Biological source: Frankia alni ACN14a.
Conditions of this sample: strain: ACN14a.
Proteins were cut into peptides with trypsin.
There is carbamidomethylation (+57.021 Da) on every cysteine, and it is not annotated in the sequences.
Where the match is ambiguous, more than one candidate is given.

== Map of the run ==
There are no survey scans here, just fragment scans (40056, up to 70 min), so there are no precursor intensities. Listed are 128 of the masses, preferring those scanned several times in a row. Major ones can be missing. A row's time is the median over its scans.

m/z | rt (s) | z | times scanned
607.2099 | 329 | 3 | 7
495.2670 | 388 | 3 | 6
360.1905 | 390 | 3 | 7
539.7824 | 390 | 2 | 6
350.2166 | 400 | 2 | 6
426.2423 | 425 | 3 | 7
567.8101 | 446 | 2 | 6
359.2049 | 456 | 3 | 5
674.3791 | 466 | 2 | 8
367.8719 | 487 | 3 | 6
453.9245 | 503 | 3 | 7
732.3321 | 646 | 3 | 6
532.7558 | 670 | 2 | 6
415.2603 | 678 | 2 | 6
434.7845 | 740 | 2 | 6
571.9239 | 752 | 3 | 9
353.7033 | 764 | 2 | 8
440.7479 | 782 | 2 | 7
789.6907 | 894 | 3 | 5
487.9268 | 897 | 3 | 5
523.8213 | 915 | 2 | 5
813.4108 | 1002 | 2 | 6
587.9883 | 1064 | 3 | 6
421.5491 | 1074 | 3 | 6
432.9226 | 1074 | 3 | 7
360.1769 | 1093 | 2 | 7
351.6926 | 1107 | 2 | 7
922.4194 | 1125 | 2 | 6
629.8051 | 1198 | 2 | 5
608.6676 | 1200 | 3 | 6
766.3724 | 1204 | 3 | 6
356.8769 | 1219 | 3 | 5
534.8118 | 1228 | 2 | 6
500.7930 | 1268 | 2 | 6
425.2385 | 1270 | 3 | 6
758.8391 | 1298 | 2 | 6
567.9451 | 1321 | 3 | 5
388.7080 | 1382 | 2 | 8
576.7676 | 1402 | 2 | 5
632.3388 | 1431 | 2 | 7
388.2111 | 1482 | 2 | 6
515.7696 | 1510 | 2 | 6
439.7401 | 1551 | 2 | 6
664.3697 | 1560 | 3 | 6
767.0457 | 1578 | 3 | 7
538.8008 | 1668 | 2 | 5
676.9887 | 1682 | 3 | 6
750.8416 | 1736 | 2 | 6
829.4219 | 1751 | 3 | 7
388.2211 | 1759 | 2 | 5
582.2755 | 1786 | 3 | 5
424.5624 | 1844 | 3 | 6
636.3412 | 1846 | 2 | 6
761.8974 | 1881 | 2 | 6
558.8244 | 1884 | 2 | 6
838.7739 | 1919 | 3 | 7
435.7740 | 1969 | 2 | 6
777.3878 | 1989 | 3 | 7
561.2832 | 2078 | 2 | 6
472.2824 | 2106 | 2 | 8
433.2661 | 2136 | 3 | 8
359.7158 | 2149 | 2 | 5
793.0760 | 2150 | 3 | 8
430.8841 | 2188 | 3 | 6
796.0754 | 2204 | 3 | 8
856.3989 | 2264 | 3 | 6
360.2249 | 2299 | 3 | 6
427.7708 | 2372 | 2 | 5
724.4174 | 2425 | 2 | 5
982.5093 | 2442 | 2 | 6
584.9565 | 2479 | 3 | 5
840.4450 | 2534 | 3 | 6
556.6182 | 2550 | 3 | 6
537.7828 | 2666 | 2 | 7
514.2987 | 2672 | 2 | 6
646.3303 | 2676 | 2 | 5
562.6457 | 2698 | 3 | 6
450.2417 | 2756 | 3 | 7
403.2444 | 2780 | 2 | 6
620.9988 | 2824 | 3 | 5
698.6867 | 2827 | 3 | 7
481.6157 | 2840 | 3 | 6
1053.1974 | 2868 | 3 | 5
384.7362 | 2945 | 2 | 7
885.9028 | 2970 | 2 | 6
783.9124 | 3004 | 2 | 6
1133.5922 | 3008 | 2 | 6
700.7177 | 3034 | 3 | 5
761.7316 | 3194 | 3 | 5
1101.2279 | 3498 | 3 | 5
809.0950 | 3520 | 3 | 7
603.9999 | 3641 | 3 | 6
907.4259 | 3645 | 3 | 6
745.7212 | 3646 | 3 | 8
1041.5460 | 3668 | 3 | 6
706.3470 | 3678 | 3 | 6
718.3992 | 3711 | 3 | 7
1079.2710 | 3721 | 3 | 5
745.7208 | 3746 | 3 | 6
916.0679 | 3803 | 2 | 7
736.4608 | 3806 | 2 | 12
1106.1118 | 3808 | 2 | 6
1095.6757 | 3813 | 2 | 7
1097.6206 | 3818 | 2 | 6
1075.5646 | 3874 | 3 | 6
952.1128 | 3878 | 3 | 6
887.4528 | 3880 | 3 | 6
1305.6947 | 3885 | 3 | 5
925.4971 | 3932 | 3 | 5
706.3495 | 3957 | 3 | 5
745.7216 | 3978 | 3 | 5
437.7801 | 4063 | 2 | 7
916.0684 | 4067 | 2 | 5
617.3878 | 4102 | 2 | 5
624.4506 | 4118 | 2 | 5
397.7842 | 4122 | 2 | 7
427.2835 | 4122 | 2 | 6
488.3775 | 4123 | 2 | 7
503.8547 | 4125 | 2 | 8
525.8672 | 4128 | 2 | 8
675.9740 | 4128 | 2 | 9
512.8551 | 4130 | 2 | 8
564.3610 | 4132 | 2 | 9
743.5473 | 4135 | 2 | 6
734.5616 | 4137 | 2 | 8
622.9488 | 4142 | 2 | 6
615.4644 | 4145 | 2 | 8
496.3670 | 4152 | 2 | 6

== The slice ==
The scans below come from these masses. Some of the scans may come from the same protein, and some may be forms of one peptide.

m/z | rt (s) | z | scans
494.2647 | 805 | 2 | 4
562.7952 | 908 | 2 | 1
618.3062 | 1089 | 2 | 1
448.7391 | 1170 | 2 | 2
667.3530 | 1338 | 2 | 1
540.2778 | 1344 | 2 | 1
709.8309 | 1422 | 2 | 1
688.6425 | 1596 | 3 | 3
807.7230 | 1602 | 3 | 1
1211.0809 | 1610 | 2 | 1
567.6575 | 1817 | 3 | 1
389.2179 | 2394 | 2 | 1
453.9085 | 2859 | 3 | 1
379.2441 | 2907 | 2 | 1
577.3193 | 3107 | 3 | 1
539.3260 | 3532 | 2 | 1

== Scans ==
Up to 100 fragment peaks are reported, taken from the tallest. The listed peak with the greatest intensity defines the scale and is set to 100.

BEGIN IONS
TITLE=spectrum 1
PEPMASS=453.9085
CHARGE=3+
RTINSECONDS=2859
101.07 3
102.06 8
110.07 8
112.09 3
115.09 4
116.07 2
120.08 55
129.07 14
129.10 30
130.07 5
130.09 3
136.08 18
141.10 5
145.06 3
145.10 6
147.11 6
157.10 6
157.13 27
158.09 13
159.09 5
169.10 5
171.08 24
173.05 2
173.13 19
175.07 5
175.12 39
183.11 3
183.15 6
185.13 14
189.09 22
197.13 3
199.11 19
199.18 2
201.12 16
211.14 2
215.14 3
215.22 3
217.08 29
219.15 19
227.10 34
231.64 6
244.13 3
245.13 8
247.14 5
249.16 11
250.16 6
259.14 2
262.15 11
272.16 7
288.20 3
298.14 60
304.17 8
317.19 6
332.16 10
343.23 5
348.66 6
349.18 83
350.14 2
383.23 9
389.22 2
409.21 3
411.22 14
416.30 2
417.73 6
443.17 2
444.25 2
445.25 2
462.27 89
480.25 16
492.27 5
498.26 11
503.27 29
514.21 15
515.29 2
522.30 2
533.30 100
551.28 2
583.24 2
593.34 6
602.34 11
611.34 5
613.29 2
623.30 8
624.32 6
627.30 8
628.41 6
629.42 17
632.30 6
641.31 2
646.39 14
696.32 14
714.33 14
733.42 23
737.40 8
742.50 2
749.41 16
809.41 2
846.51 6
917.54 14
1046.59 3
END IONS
Peptide call: TDPEALSLAISSR (near certain)
From: Activator of Hsp90 ATPase homologue 1/2-like C-terminal domain-containing protein (FRAAL3029, Q0RLD2)
Annotation:
- 102.06: E immonium
- 112.09: R-NH3 immonium
- 157.13: internal AL-CO
- 158.09: y1-NH3
- 173.13: internal LS-CO
- 175.07: internal SS
- 175.12: y1
- 183.11: internal LS-H2O
- 185.13: internal AL
- 189.09: a2
- 199.11: internal PE-CO
- 201.12: internal LS
- 217.08: b2
- 227.10: internal PE
- 231.64: y4^2+
- 245.13: y2-NH3
- 262.15: y2
- 272.16: internal ALS
- 298.14: internal PEA
- 332.16: y3-NH3
- 349.18: y3
- 411.22: internal PEAL
- 443.17: b4
- 444.25: y4-H2O
- 462.27: y4
- 498.26: internal PEALS
- 514.21: b5
- 515.29: y5-H2O
- 533.30: y5
- 611.34: internal PEALSL
- 627.30: b6
- 646.39: y6
- 696.32: b7-H2O
- 714.33: b7
- 733.42: y7
- 809.41: b8-H2O
- 846.51: y8
- 917.54: y9
- 1046.59: y10

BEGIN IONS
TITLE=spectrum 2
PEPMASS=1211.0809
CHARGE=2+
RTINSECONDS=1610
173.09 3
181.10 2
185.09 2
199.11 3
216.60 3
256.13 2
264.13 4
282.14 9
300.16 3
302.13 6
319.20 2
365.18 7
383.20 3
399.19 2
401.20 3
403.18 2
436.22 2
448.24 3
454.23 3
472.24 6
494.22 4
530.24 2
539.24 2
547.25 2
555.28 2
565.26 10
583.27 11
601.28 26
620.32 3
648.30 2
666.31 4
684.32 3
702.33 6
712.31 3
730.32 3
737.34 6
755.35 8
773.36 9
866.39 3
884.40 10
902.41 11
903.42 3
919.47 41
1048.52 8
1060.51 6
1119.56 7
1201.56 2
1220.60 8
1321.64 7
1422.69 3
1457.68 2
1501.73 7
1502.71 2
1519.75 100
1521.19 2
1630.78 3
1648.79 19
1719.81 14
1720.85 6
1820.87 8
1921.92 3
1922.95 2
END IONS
Peptide call: TAEPTTTAEPTTTAEPTTTAEATK (near certain)
From: FAS1-like dehydratase domain-containing protein (FRAAL3372, Q0RKE2)
Annotation:
- 173.09: b2
- 181.10: internal PT-H2O
- 199.11: internal PT
- 282.14: internal PTT-H2O
- 300.16: internal PTT
- 302.13: b3
- 319.20: y3
- 399.19: b4
- 401.20: internal PTTT
- 403.18: internal TTAE
- 448.24: y4
- 472.24: internal PTTTA
- 583.27: b6-H2O
- 601.28: b6
- 620.32: y6
- 684.32: b7-H2O
- 702.33: b7
- 755.35: b8-H2O
- 773.36: b8
- 884.40: b9-H2O
- 902.41: b9
- 919.47: y9
- 1048.52: y10
- 1060.51: y21^2+
- 1119.56: y11
- 1201.56: b12
- 1220.60: y12
- 1321.64: y13
- 1422.69: y14
- 1501.73: y15-H2O
- 1502.71: b15
- 1519.75: y15
- 1630.78: y16-H2O
- 1648.79: y16
- 1719.81: y17
- 1820.87: y18
- 1921.92: y19

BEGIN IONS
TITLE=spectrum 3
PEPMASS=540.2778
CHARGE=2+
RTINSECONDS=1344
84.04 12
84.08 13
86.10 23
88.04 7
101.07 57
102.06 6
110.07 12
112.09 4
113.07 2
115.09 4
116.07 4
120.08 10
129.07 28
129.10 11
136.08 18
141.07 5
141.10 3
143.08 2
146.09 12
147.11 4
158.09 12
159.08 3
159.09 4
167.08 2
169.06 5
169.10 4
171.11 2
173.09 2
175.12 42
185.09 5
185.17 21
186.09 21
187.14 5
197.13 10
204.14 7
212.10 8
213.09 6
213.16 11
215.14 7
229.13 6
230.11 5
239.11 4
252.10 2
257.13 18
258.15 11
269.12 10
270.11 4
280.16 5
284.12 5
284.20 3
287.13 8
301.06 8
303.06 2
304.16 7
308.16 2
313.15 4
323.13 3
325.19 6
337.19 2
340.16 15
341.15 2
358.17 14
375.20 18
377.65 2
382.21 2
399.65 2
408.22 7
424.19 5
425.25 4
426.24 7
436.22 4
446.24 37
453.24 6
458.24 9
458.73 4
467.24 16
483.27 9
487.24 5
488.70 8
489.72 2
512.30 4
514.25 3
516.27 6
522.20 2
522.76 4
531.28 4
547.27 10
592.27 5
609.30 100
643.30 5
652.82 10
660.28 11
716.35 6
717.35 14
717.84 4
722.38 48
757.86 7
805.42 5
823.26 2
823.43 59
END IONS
Peptide call: AGQTLYAAER (near certain)
From: FAS1-like dehydratase domain-containing protein (FRAAL3372, Q0RKE2)
Annotation:
- 84.04: E-H2O immonium
- 86.10: L/I immonium
- 101.07: a2
- 102.06: E immonium
- 112.09: R-NH3 immonium
- 115.09: internal AA-CO
- 129.07: b2
- 136.08: Y immonium
- 143.08: internal AA
- 158.09: y1-NH3
- 175.12: y1
- 186.09: internal GQ
- 187.14: internal TL-CO
- 197.13: internal TL-H2O
- 212.10: internal QT-H2O
- 215.14: internal TL
- 229.13: a3
- 230.11: internal QT
- 239.11: b3-H2O
- 257.13: b3
- 287.13: y2-NH3
- 304.16: y2
- 340.16: b4-H2O
- 341.15: b4-NH3
- 358.17: b4
- 375.20: y3
- 446.24: y4
- 453.24: b5-H2O
- 467.24: y8-H2O^2+
- 592.27: y5-NH3
- 609.30: y5
- 722.38: y6
- 805.42: y7-H2O
- 823.43: y7

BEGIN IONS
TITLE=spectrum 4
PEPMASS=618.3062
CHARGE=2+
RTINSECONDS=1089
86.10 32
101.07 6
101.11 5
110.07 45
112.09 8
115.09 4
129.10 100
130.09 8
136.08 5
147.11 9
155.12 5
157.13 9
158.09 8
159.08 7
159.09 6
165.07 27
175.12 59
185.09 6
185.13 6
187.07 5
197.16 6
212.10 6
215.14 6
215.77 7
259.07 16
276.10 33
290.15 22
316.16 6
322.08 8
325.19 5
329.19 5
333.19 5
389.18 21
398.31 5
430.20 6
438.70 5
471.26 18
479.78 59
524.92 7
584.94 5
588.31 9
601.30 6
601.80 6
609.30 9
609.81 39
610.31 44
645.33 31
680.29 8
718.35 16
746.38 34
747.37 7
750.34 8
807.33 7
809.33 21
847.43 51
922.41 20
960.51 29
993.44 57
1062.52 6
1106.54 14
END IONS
Peptide call: M[Oxidation]QLTTGPSAASR (near certain)
From: HTH cro/C1-type domain-containing protein (FRAAL2150, Q0RNT7)
Annotation:
- 86.10: L/I immonium
- 101.07: Q immonium
- 112.09: R-NH3 immonium
- 158.09: y1-NH3
- 175.12: y1
- 212.10: b2-CH4SO
- 259.07: b2-NH3
- 276.10: b2
- 316.16: y3-NH3
- 325.19: b3-CH4SO
- 333.19: y3
- 389.18: b3
- 588.31: y6
- 609.30: precursor-H2O^2+
- 645.33: y7
- 746.38: y8
- 847.43: y9
- 960.51: y10

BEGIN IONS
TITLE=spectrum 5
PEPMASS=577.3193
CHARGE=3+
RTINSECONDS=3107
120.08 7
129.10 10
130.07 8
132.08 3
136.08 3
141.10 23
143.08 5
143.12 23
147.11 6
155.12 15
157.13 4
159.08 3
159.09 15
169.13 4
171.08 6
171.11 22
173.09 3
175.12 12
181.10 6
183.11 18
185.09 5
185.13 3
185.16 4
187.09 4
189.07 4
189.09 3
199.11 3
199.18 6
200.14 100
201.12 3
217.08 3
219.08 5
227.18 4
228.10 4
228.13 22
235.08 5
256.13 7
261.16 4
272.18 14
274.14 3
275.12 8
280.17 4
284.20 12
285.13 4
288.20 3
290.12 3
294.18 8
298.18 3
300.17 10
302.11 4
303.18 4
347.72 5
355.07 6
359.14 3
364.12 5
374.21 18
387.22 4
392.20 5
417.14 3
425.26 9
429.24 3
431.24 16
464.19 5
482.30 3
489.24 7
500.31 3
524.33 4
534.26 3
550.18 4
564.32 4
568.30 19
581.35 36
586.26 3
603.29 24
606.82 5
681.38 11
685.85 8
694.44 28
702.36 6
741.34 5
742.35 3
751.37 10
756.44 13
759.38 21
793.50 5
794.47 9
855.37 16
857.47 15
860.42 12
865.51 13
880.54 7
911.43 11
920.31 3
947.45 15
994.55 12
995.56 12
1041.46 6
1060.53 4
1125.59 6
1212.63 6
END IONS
Peptide call: AVLLTTALSTGVNDAGAR (near certain)
From: Leucine-binding protein domain-containing protein (FRAAL3467, Q0RK48)
Annotation:
- 143.12: a2
- 171.11: b2
- 175.12: y1
- 256.13: internal TTA-H2O
- 274.14: internal TTA
- 284.20: b3
- 303.18: y3
- 374.21: y4
- 387.22: internal LTTA
- 489.24: y5
- 586.26: y6-NH3
- 603.29: y6
- 702.36: y7
- 742.35: y8-NH3
- 759.38: y8
- 860.42: y9
- 947.45: y10
- 1060.53: y11
Likely interfering peptide: NIMGTSMEALIHHFK (3+), giving y1 147.11, b2 228.13, y2 294.18, y3 431.24, y4 568.30, y5 681.38, y6 794.47, y7 865.51, y8 994.55, y9 1125.59, y10 1212.63

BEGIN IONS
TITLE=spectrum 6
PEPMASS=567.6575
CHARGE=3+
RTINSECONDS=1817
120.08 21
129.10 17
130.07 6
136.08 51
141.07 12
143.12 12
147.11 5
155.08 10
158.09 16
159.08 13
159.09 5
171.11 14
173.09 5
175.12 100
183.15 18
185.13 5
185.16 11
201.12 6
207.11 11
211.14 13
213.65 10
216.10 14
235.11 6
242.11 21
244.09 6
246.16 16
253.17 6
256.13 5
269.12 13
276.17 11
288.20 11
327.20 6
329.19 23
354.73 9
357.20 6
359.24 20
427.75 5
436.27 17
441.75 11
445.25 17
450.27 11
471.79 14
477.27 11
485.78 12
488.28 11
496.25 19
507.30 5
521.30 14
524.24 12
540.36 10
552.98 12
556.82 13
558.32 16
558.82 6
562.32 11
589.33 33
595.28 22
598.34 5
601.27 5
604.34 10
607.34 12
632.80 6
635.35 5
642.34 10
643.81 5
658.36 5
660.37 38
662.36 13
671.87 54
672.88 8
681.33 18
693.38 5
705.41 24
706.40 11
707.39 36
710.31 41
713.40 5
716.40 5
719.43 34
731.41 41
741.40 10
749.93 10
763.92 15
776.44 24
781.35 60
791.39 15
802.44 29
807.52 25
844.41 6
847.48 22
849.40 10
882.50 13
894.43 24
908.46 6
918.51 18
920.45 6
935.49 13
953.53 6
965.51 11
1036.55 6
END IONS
Peptide call: LRRPAAAYAAATEALR (near certain)
From: HTH cro/C1-type domain-containing protein (FRAAL2150, Q0RNT7)
Annotation:
- 136.08: Y immonium
- 155.08: internal AT-H2O
- 158.09: y1-NH3
- 173.09: internal AT
- 175.12: y1
- 185.13: internal AL
- 207.11: internal AY-CO
- 213.65: b3^2+
- 235.11: internal AY
- 253.17: b2-NH3
- 288.20: y2
- 357.20: y7-H2O^2+
- 359.24: y3
- 441.75: b8-NH3^2+
- 450.27: b8^2+
- 477.27: b9-NH3^2+
- 485.78: b9^2+
- 488.28: y4
- 521.30: b10^2+
- 556.82: b11^2+
- 589.33: y5
- 598.34: b12-H2O^2+
- 607.34: b12^2+
- 660.37: y6
- 671.87: b13^2+
- 707.39: b14^2+
- 713.40: y7-H2O
- 716.40: y14^2+
- 719.43: b7-NH3
- 731.41: y7
- 763.92: b15^2+
- 802.44: y8
- 882.50: b8-NH3
- 953.53: b9-NH3
- 965.51: y9
- 1036.55: y10
Likely interfering peptide: GTQAAFIAQAR (2+), giving b2 159.08, y2 246.16, y4 445.25, y6 705.41, y7 776.44, y8 847.48

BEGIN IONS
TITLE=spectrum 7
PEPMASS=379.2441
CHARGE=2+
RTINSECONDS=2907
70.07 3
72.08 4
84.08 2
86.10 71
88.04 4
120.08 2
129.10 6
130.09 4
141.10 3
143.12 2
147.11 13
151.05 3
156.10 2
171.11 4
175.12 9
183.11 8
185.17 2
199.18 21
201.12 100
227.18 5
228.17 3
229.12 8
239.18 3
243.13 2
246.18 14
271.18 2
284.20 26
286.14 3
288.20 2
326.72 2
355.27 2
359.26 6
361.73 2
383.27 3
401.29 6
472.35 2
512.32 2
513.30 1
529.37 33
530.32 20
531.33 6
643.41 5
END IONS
Peptide call: DLGLLVK (near certain)
From: RNA polymerase sigma factor SigA (sigA, Q8GGT8)
Annotation:
- 72.08: V immonium
- 84.08: K-NH3 immonium
- 86.10: L/I immonium
- 88.04: a1
- 129.10: y1-H2O
- 130.09: y1-NH3
- 143.12: internal LG-CO
- 147.11: y1
- 171.11: internal LG
- 199.18: internal LL-CO
- 201.12: a2
- 227.18: internal LL
- 228.17: y2-H2O
- 229.12: b2
- 246.18: y2
- 284.20: internal LGL
- 286.14: b3
- 359.26: y3
- 383.27: internal GLLV
- 472.35: y4
- 529.37: y5

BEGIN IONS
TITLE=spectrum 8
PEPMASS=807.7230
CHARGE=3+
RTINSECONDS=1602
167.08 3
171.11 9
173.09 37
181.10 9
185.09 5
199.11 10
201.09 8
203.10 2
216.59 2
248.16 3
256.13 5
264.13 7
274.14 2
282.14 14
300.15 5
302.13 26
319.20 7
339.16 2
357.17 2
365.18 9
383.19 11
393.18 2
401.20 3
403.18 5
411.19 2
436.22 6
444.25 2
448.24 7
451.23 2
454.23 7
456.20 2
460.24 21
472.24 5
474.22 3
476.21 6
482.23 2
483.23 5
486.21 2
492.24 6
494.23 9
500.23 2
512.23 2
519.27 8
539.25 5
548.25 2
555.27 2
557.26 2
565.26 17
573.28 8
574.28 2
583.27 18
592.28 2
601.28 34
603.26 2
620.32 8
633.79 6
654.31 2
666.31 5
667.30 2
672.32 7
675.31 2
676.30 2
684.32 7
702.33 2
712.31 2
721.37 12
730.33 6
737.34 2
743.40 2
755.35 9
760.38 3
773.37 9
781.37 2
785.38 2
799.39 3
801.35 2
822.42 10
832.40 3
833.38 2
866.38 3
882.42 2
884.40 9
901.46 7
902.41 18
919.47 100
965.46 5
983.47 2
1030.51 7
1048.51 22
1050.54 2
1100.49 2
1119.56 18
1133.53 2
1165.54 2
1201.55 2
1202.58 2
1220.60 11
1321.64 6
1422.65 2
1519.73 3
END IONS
Same neutral mass as scan 2, at another charge and at about the same time. The peaks in common include scan 2's y4, y6, y9, y10, y11, y12, y13 and y15.
Peptide call: TAEPTTTAEPTTTAEPTTTAEATK (near certain)
From: FAS1-like dehydratase domain-containing protein (FRAAL3372, Q0RKE2)
Annotation:
- 171.11: internal PT-CO
- 173.09: b2
- 181.10: internal PT-H2O
- 185.09: internal TT-H2O
- 199.11: internal PT
- 201.09: internal AE
- 203.10: internal TT
- 248.16: y2
- 274.14: a3
- 282.14: internal PTT-H2O
- 300.15: internal PTT
- 302.13: b3
- 319.20: y3
- 401.20: internal PTTT
- 403.18: internal TTAE
- 448.24: y4
- 451.23: y9-H2O^2+
- 460.24: y9^2+
- 472.24: a5
- 482.23: b5-H2O
- 500.23: b5
- 519.27: y5
- 573.28: a6
- 583.27: b6-H2O
- 601.28: b6
- 620.32: y6
- 684.32: b7-H2O
- 702.33: b7
- 721.37: y7
- 755.35: b8-H2O
- 760.38: y15^2+
- 773.37: b8
- 822.42: y8
- 884.40: b9-H2O
- 901.46: y9-H2O
- 902.41: b9
- 919.47: y9
- 1030.51: y10-H2O
- 1048.51: y10
- 1100.49: b11
- 1119.56: y11
- 1201.55: b12
- 1202.58: y12-H2O
- 1220.60: y12
- 1321.64: y13
- 1519.73: y15

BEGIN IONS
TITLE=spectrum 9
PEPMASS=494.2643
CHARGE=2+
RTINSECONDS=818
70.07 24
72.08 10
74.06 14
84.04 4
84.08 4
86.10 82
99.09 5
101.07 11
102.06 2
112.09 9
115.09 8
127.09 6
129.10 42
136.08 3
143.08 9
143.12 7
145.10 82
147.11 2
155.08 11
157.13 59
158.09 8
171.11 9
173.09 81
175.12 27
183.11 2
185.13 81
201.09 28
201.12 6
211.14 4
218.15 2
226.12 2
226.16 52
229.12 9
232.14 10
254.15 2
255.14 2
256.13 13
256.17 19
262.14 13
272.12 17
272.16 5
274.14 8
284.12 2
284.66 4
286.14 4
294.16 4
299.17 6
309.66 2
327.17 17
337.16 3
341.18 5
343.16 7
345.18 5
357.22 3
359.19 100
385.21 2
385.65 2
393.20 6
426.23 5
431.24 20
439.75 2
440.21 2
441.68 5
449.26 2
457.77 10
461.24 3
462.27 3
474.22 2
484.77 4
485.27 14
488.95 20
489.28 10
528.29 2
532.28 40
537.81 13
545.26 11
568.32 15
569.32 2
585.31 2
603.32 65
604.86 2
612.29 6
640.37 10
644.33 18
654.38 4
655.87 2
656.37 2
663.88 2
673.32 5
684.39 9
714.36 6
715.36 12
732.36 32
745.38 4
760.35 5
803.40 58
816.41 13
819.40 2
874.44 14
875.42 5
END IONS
Peptide call: LAAEATAQGR (near certain)
From: DAGKc domain-containing protein (FRAAL6079, Q0RCX1)
Annotation:
- 74.06: T immonium
- 84.04: E-H2O immonium
- 86.10: L/I immonium
- 101.07: Q immonium
- 102.06: E immonium
- 112.09: R-NH3 immonium
- 157.13: a2
- 158.09: y1-NH3
- 175.12: y1
- 185.13: b2
- 232.14: y2
- 256.17: b3
- 272.12: internal AAE
- 343.16: internal AAEA
- 385.21: b4
- 393.20: y8-H2O^2+
- 431.24: y4
- 532.28: y5
- 585.31: y6-H2O
- 603.32: y6
- 714.36: y7-H2O
- 732.36: y7
- 803.40: y8
- 874.44: y9
Likely interfering peptide: TATAVADPKD (2+), giving b2 173.09, y2 262.14, b3 274.14, b4 345.18, y3 359.19, y4 474.22, y5 545.26, y6 644.33, y7 715.36, y8 816.41

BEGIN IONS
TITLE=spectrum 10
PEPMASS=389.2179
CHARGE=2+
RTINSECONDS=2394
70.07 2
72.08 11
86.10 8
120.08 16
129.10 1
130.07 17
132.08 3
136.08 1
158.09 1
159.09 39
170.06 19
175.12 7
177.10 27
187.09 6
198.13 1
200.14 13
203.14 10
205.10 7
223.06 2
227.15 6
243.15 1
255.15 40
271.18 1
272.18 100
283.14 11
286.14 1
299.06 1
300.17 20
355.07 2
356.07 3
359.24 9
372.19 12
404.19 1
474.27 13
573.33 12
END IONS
Peptide call: GFVDALR (near certain)
From: Leucine-binding protein domain-containing protein (FRAAL3467, Q0RK48)
Annotation:
- 72.08: V immonium
- 86.10: L/I immonium
- 120.08: F immonium
- 158.09: y1-NH3
- 175.12: y1
- 177.10: a2
- 187.09: b2-H2O
- 205.10: b2
- 271.18: y2-NH3
- 286.14: internal VDA
- 359.24: y3
- 474.27: y4
- 573.33: y5

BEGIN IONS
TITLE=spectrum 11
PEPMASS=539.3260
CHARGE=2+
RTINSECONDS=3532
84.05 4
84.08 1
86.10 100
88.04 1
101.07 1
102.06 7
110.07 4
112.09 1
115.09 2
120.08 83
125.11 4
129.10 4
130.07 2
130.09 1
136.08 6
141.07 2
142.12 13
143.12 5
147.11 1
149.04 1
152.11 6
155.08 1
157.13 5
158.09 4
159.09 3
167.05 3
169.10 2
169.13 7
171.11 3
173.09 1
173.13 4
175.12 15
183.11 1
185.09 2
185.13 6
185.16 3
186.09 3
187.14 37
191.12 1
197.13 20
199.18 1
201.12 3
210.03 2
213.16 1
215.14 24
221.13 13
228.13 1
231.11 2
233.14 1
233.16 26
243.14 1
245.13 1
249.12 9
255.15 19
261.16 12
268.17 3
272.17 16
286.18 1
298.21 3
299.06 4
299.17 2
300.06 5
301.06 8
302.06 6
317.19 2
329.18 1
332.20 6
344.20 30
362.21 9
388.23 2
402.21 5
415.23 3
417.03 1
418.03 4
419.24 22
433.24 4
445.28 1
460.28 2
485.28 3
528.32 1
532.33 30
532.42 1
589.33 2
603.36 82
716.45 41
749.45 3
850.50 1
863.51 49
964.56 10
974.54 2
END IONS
Peptide call: LTFLALFPR (near certain)
From: DAGKc domain-containing protein (FRAAL6079, Q0RCX1)
Annotation:
- 86.10: L/I immonium
- 112.09: R-NH3 immonium
- 120.08: F immonium
- 157.13: internal LA-CO
- 158.09: y1-NH3
- 175.12: y1
- 185.13: internal LA
- 187.14: a2
- 197.13: b2-H2O
- 215.14: b2
- 221.13: internal TF-CO
- 231.11: internal TF-H2O
- 233.16: internal FL-CO
- 245.13: internal FP
- 249.12: internal TF
- 255.15: y2-NH3
- 261.16: internal FL
- 272.17: y2
- 298.21: internal LAL
- 332.20: internal FLA
- 344.20: b3-H2O
- 362.21: b3
- 402.21: y3-NH3
- 419.24: y3
- 433.24: internal TFLA
- 445.28: internal FLAL
- 528.32: b5-H2O
- 532.33: y4
- 603.36: y5
- 716.45: y6
- 863.51: y7
- 964.56: y8

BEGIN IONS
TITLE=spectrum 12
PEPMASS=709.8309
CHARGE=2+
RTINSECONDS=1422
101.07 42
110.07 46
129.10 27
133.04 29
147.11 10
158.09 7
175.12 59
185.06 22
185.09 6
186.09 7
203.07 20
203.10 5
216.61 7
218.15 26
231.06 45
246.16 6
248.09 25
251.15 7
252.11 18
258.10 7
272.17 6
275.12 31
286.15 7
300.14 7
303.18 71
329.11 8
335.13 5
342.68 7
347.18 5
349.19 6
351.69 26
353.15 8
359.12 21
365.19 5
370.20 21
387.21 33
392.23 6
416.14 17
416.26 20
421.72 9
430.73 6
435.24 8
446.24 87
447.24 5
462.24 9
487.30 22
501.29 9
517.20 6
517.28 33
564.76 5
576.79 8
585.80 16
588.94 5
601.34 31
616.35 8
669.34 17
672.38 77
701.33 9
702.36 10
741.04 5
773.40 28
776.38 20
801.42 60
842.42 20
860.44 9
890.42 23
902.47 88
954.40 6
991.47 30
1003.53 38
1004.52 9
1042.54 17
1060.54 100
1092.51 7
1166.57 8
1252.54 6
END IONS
Peptide call: DDQGTTEANAIGAR (near certain)
From: Leucine-binding protein domain-containing protein (FRAAL3467, Q0RK48)
Annotation:
- 101.07: Q immonium
- 158.09: y1-NH3
- 175.12: y1
- 185.09: internal TT-H2O
- 186.09: internal QG
- 203.07: a2
- 203.10: internal TT
- 231.06: b2
- 246.16: y2
- 286.15: y3-NH3
- 303.18: y3
- 359.12: b3
- 416.14: b4
- 416.26: y4
- 487.30: y5
- 585.80: y12-H2O^2+
- 601.34: y6
- 672.38: y7
- 701.33: precursor-NH3^2+
- 801.42: y8
- 902.47: y9
- 1003.53: y10
- 1042.54: y11-H2O
- 1060.54: y11

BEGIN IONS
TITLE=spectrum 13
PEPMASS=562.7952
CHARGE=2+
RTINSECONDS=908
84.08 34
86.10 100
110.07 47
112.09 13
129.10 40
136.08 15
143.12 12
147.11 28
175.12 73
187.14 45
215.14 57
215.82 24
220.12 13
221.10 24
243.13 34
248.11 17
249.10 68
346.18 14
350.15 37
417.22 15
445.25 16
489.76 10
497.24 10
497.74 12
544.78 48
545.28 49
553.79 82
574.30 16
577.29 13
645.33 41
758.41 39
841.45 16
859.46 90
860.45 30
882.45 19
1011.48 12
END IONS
Peptide call: QHTLAEVGNR (near certain)
From: RNA polymerase sigma factor SigA (sigA, Q8GGT8)
Annotation:
- 86.10: L/I immonium
- 110.07: H immonium
- 112.09: R-NH3 immonium
- 175.12: y1
- 187.14: internal TL-CO
- 215.14: internal TL
- 248.11: b2-H2O
- 249.10: b2-NH3
- 346.18: y3
- 350.15: b3-NH3
- 445.25: y4
- 489.76: y9-H2O^2+
- 553.79: precursor-H2O^2+
- 574.30: y5
- 645.33: y6
- 758.41: y7
- 841.45: y8-H2O
- 859.46: y8

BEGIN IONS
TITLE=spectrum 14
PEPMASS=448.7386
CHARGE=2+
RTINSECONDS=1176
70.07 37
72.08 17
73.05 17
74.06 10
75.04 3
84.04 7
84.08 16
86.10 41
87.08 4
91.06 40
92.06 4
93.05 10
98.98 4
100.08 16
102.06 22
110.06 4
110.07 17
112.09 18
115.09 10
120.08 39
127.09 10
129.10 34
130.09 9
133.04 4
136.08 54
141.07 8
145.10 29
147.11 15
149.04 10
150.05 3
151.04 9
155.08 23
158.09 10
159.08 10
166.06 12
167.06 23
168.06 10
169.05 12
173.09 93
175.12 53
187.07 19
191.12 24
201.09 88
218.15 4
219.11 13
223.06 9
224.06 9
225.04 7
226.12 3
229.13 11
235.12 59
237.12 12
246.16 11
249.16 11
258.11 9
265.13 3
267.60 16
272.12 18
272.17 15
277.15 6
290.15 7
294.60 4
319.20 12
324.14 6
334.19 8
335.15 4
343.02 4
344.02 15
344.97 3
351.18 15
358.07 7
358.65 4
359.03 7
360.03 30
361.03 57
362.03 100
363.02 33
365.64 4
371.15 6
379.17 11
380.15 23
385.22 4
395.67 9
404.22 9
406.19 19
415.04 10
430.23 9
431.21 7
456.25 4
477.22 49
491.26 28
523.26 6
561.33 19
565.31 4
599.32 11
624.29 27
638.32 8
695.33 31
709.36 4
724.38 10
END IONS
Peptide call: ATYIETAK (very likely)
From: FAS1-like dehydratase domain-containing protein (FRAAL3372, Q0RKE2)
Annotation:
- 74.06: T immonium
- 84.04: E-H2O immonium
- 84.08: K-NH3 immonium
- 86.10: L/I immonium
- 102.06: E immonium
- 129.10: y1-H2O
- 130.09: y1-NH3
- 136.08: Y immonium
- 145.10: a2
- 147.11: y1
- 155.08: b2-H2O
- 173.09: b2
- 218.15: y2
- 319.20: y3
- 404.22: y7-H2O^2+
- 430.23: y4-H2O
- 431.21: y4-NH3
- 561.33: y5
- 724.38: y6
Likely interfering peptide: AEAFAACR (2+), giving y1 175.12, b2 201.09, b3 272.12, y2 335.15, y3 406.19, y4 477.22, y5 624.29, y6 695.33

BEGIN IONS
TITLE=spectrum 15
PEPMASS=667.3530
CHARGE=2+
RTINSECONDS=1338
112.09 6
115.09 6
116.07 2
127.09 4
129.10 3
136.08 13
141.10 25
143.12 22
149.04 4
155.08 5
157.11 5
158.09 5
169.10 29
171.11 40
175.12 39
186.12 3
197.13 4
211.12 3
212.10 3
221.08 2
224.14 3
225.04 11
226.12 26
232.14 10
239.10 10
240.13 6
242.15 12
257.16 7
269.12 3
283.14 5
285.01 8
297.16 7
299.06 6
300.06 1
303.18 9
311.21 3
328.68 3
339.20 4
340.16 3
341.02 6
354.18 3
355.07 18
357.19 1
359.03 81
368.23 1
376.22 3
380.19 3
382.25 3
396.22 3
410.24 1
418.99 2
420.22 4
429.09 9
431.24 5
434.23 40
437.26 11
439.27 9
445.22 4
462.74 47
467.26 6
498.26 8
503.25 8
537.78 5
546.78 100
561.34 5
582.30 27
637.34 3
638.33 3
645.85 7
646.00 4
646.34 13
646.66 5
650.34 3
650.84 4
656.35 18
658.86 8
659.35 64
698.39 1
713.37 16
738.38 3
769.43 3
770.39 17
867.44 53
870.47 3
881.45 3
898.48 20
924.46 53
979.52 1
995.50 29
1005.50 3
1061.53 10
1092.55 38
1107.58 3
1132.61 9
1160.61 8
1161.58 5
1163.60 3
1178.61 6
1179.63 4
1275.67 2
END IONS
Peptide call: GIAPAGPGGPQQAGR (near certain)
From: HTH cro/C1-type domain-containing protein (FRAAL2150, Q0RNT7)
Annotation:
- 112.09: R-NH3 immonium
- 127.09: internal GP-CO
- 141.10: internal AP-CO
- 143.12: a2
- 155.08: internal GP
- 157.11: y1-H2O
- 158.09: y1-NH3
- 169.10: internal AP
- 171.11: b2
- 175.12: y1
- 212.10: internal GPG
- 224.14: b3-H2O
- 226.12: internal PQ
- 232.14: y2
- 240.13: internal APA
- 242.15: b3
- 269.12: internal GPGG
- 283.14: internal GPQ
- 297.16: internal APAG
- 303.18: y3
- 311.21: a4
- 339.20: b4
- 340.16: internal GGPQ
- 354.18: internal PQQ
- 357.19: y7^2+
- 380.19: internal PAGPG
- 382.25: a5
- 410.24: b5
- 431.24: y4
- 434.23: y9^2+
- 439.27: a6
- 462.74: y10^2+
- 467.26: b6
- 498.26: y11^2+
- 546.78: y12^2+
- 582.30: y13^2+
- 656.35: y6
- 713.37: y7
- 770.39: y8
- 867.44: y9
- 924.46: y10
- 995.50: y11
- 1092.55: y12
- 1163.60: y13
Likely interfering peptide: RAQQLTAEYVR (2+), giving b6 698.39, y6 738.38, b7 769.43, b8 898.48, y8 979.52, b9 1061.53, y9 1107.58, b10 1160.61, y10 1178.61

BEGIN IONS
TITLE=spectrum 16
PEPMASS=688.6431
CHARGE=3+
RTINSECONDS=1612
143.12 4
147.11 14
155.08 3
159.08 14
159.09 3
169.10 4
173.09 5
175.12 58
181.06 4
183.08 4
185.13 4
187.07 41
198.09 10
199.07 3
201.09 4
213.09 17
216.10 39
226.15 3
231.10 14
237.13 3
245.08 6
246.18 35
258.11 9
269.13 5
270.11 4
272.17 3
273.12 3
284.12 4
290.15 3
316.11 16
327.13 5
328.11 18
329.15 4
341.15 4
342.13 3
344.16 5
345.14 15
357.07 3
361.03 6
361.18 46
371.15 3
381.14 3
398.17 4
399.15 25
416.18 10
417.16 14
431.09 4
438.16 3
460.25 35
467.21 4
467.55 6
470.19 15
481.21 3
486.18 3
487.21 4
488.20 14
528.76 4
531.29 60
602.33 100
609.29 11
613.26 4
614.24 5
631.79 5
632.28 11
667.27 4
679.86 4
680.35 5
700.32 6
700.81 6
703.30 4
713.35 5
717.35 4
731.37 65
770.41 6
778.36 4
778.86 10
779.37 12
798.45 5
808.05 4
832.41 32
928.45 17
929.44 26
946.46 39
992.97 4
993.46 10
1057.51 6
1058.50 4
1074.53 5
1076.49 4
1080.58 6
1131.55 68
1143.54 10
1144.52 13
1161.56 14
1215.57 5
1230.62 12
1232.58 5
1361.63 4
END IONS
Peptide call: no peptide assigned

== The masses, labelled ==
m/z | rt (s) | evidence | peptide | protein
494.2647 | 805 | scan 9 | LAAEATAQGR | DAGKc domain-containing protein (Q0RCX1)
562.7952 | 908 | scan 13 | QHTLAEVGNR | sigA
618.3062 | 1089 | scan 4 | M[Oxidation]QLTTGPSAASR | HTH cro/C1-type domain-containing protein (Q0RNT7)
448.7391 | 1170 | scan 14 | ATYIETAK | FAS1-like dehydratase domain-containing protein (Q0RKE2)
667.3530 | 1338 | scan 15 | GIAPAGPGGPQQAGR | HTH cro/C1-type domain-containing protein (Q0RNT7)
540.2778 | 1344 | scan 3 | AGQTLYAAER | FAS1-like dehydratase domain-containing protein (Q0RKE2)
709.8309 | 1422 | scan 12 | DDQGTTEANAIGAR | Leucine-binding protein domain-containing protein (Q0RK48)
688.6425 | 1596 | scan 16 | unknown | -
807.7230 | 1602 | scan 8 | TAEPTTTAEPTTTAEPTTTAEATK | FAS1-like dehydratase domain-containing protein (Q0RKE2)
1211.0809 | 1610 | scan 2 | TAEPTTTAEPTTTAEPTTTAEATK | FAS1-like dehydratase domain-containing protein (Q0RKE2)
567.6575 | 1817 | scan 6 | LRRPAAAYAAATEALR | HTH cro/C1-type domain-containing protein (Q0RNT7)
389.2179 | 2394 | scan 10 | GFVDALR | Leucine-binding protein domain-containing protein (Q0RK48)
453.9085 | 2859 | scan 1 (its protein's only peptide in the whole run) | TDPEALSLAISSR | Activator of Hsp90 ATPase homologue 1/2-like C-terminal domain-containing protein (Q0RLD2) (rests on one peptide)
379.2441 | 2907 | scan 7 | DLGLLVK | sigA
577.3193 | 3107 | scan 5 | AVLLTTALSTGVNDAGAR | Leucine-binding protein domain-containing protein (Q0RK48)
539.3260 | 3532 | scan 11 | LTFLALFPR | DAGKc domain-containing protein (Q0RCX1)

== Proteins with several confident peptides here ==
- Scans 2, 3, 8 and 14: 3 peptides of FAS1-like dehydratase domain-containing protein (FRAAL3372, Q0RKE2). These scans cover residues 85-94, 131-138 and 142-165 of its 183 residues.
- Scans 4, 6 and 15: 3 peptides of HTH cro/C1-type domain-containing protein (FRAAL2150, Q0RNT7). These scans cover residues 7-18, 133-147 and 414-429 of its 509 residues.
- Scans 5, 10 and 12: 3 peptides of Leucine-binding protein domain-containing protein (FRAAL3467, Q0RK48). These scans cover residues 92-105, 178-195 and 345-351 of its 408 residues.
- Scans 7 and 13: 2 peptides of RNA polymerase sigma factor SigA (sigA, Q8GGT8). These scans cover residues 137-143 and 343-352 of its 385 residues.
- Scans 9 and 11: 2 peptides of DAGKc domain-containing protein (FRAAL6079, Q0RCX1). These scans cover residues 64-73 and 241-249 of its 309 residues.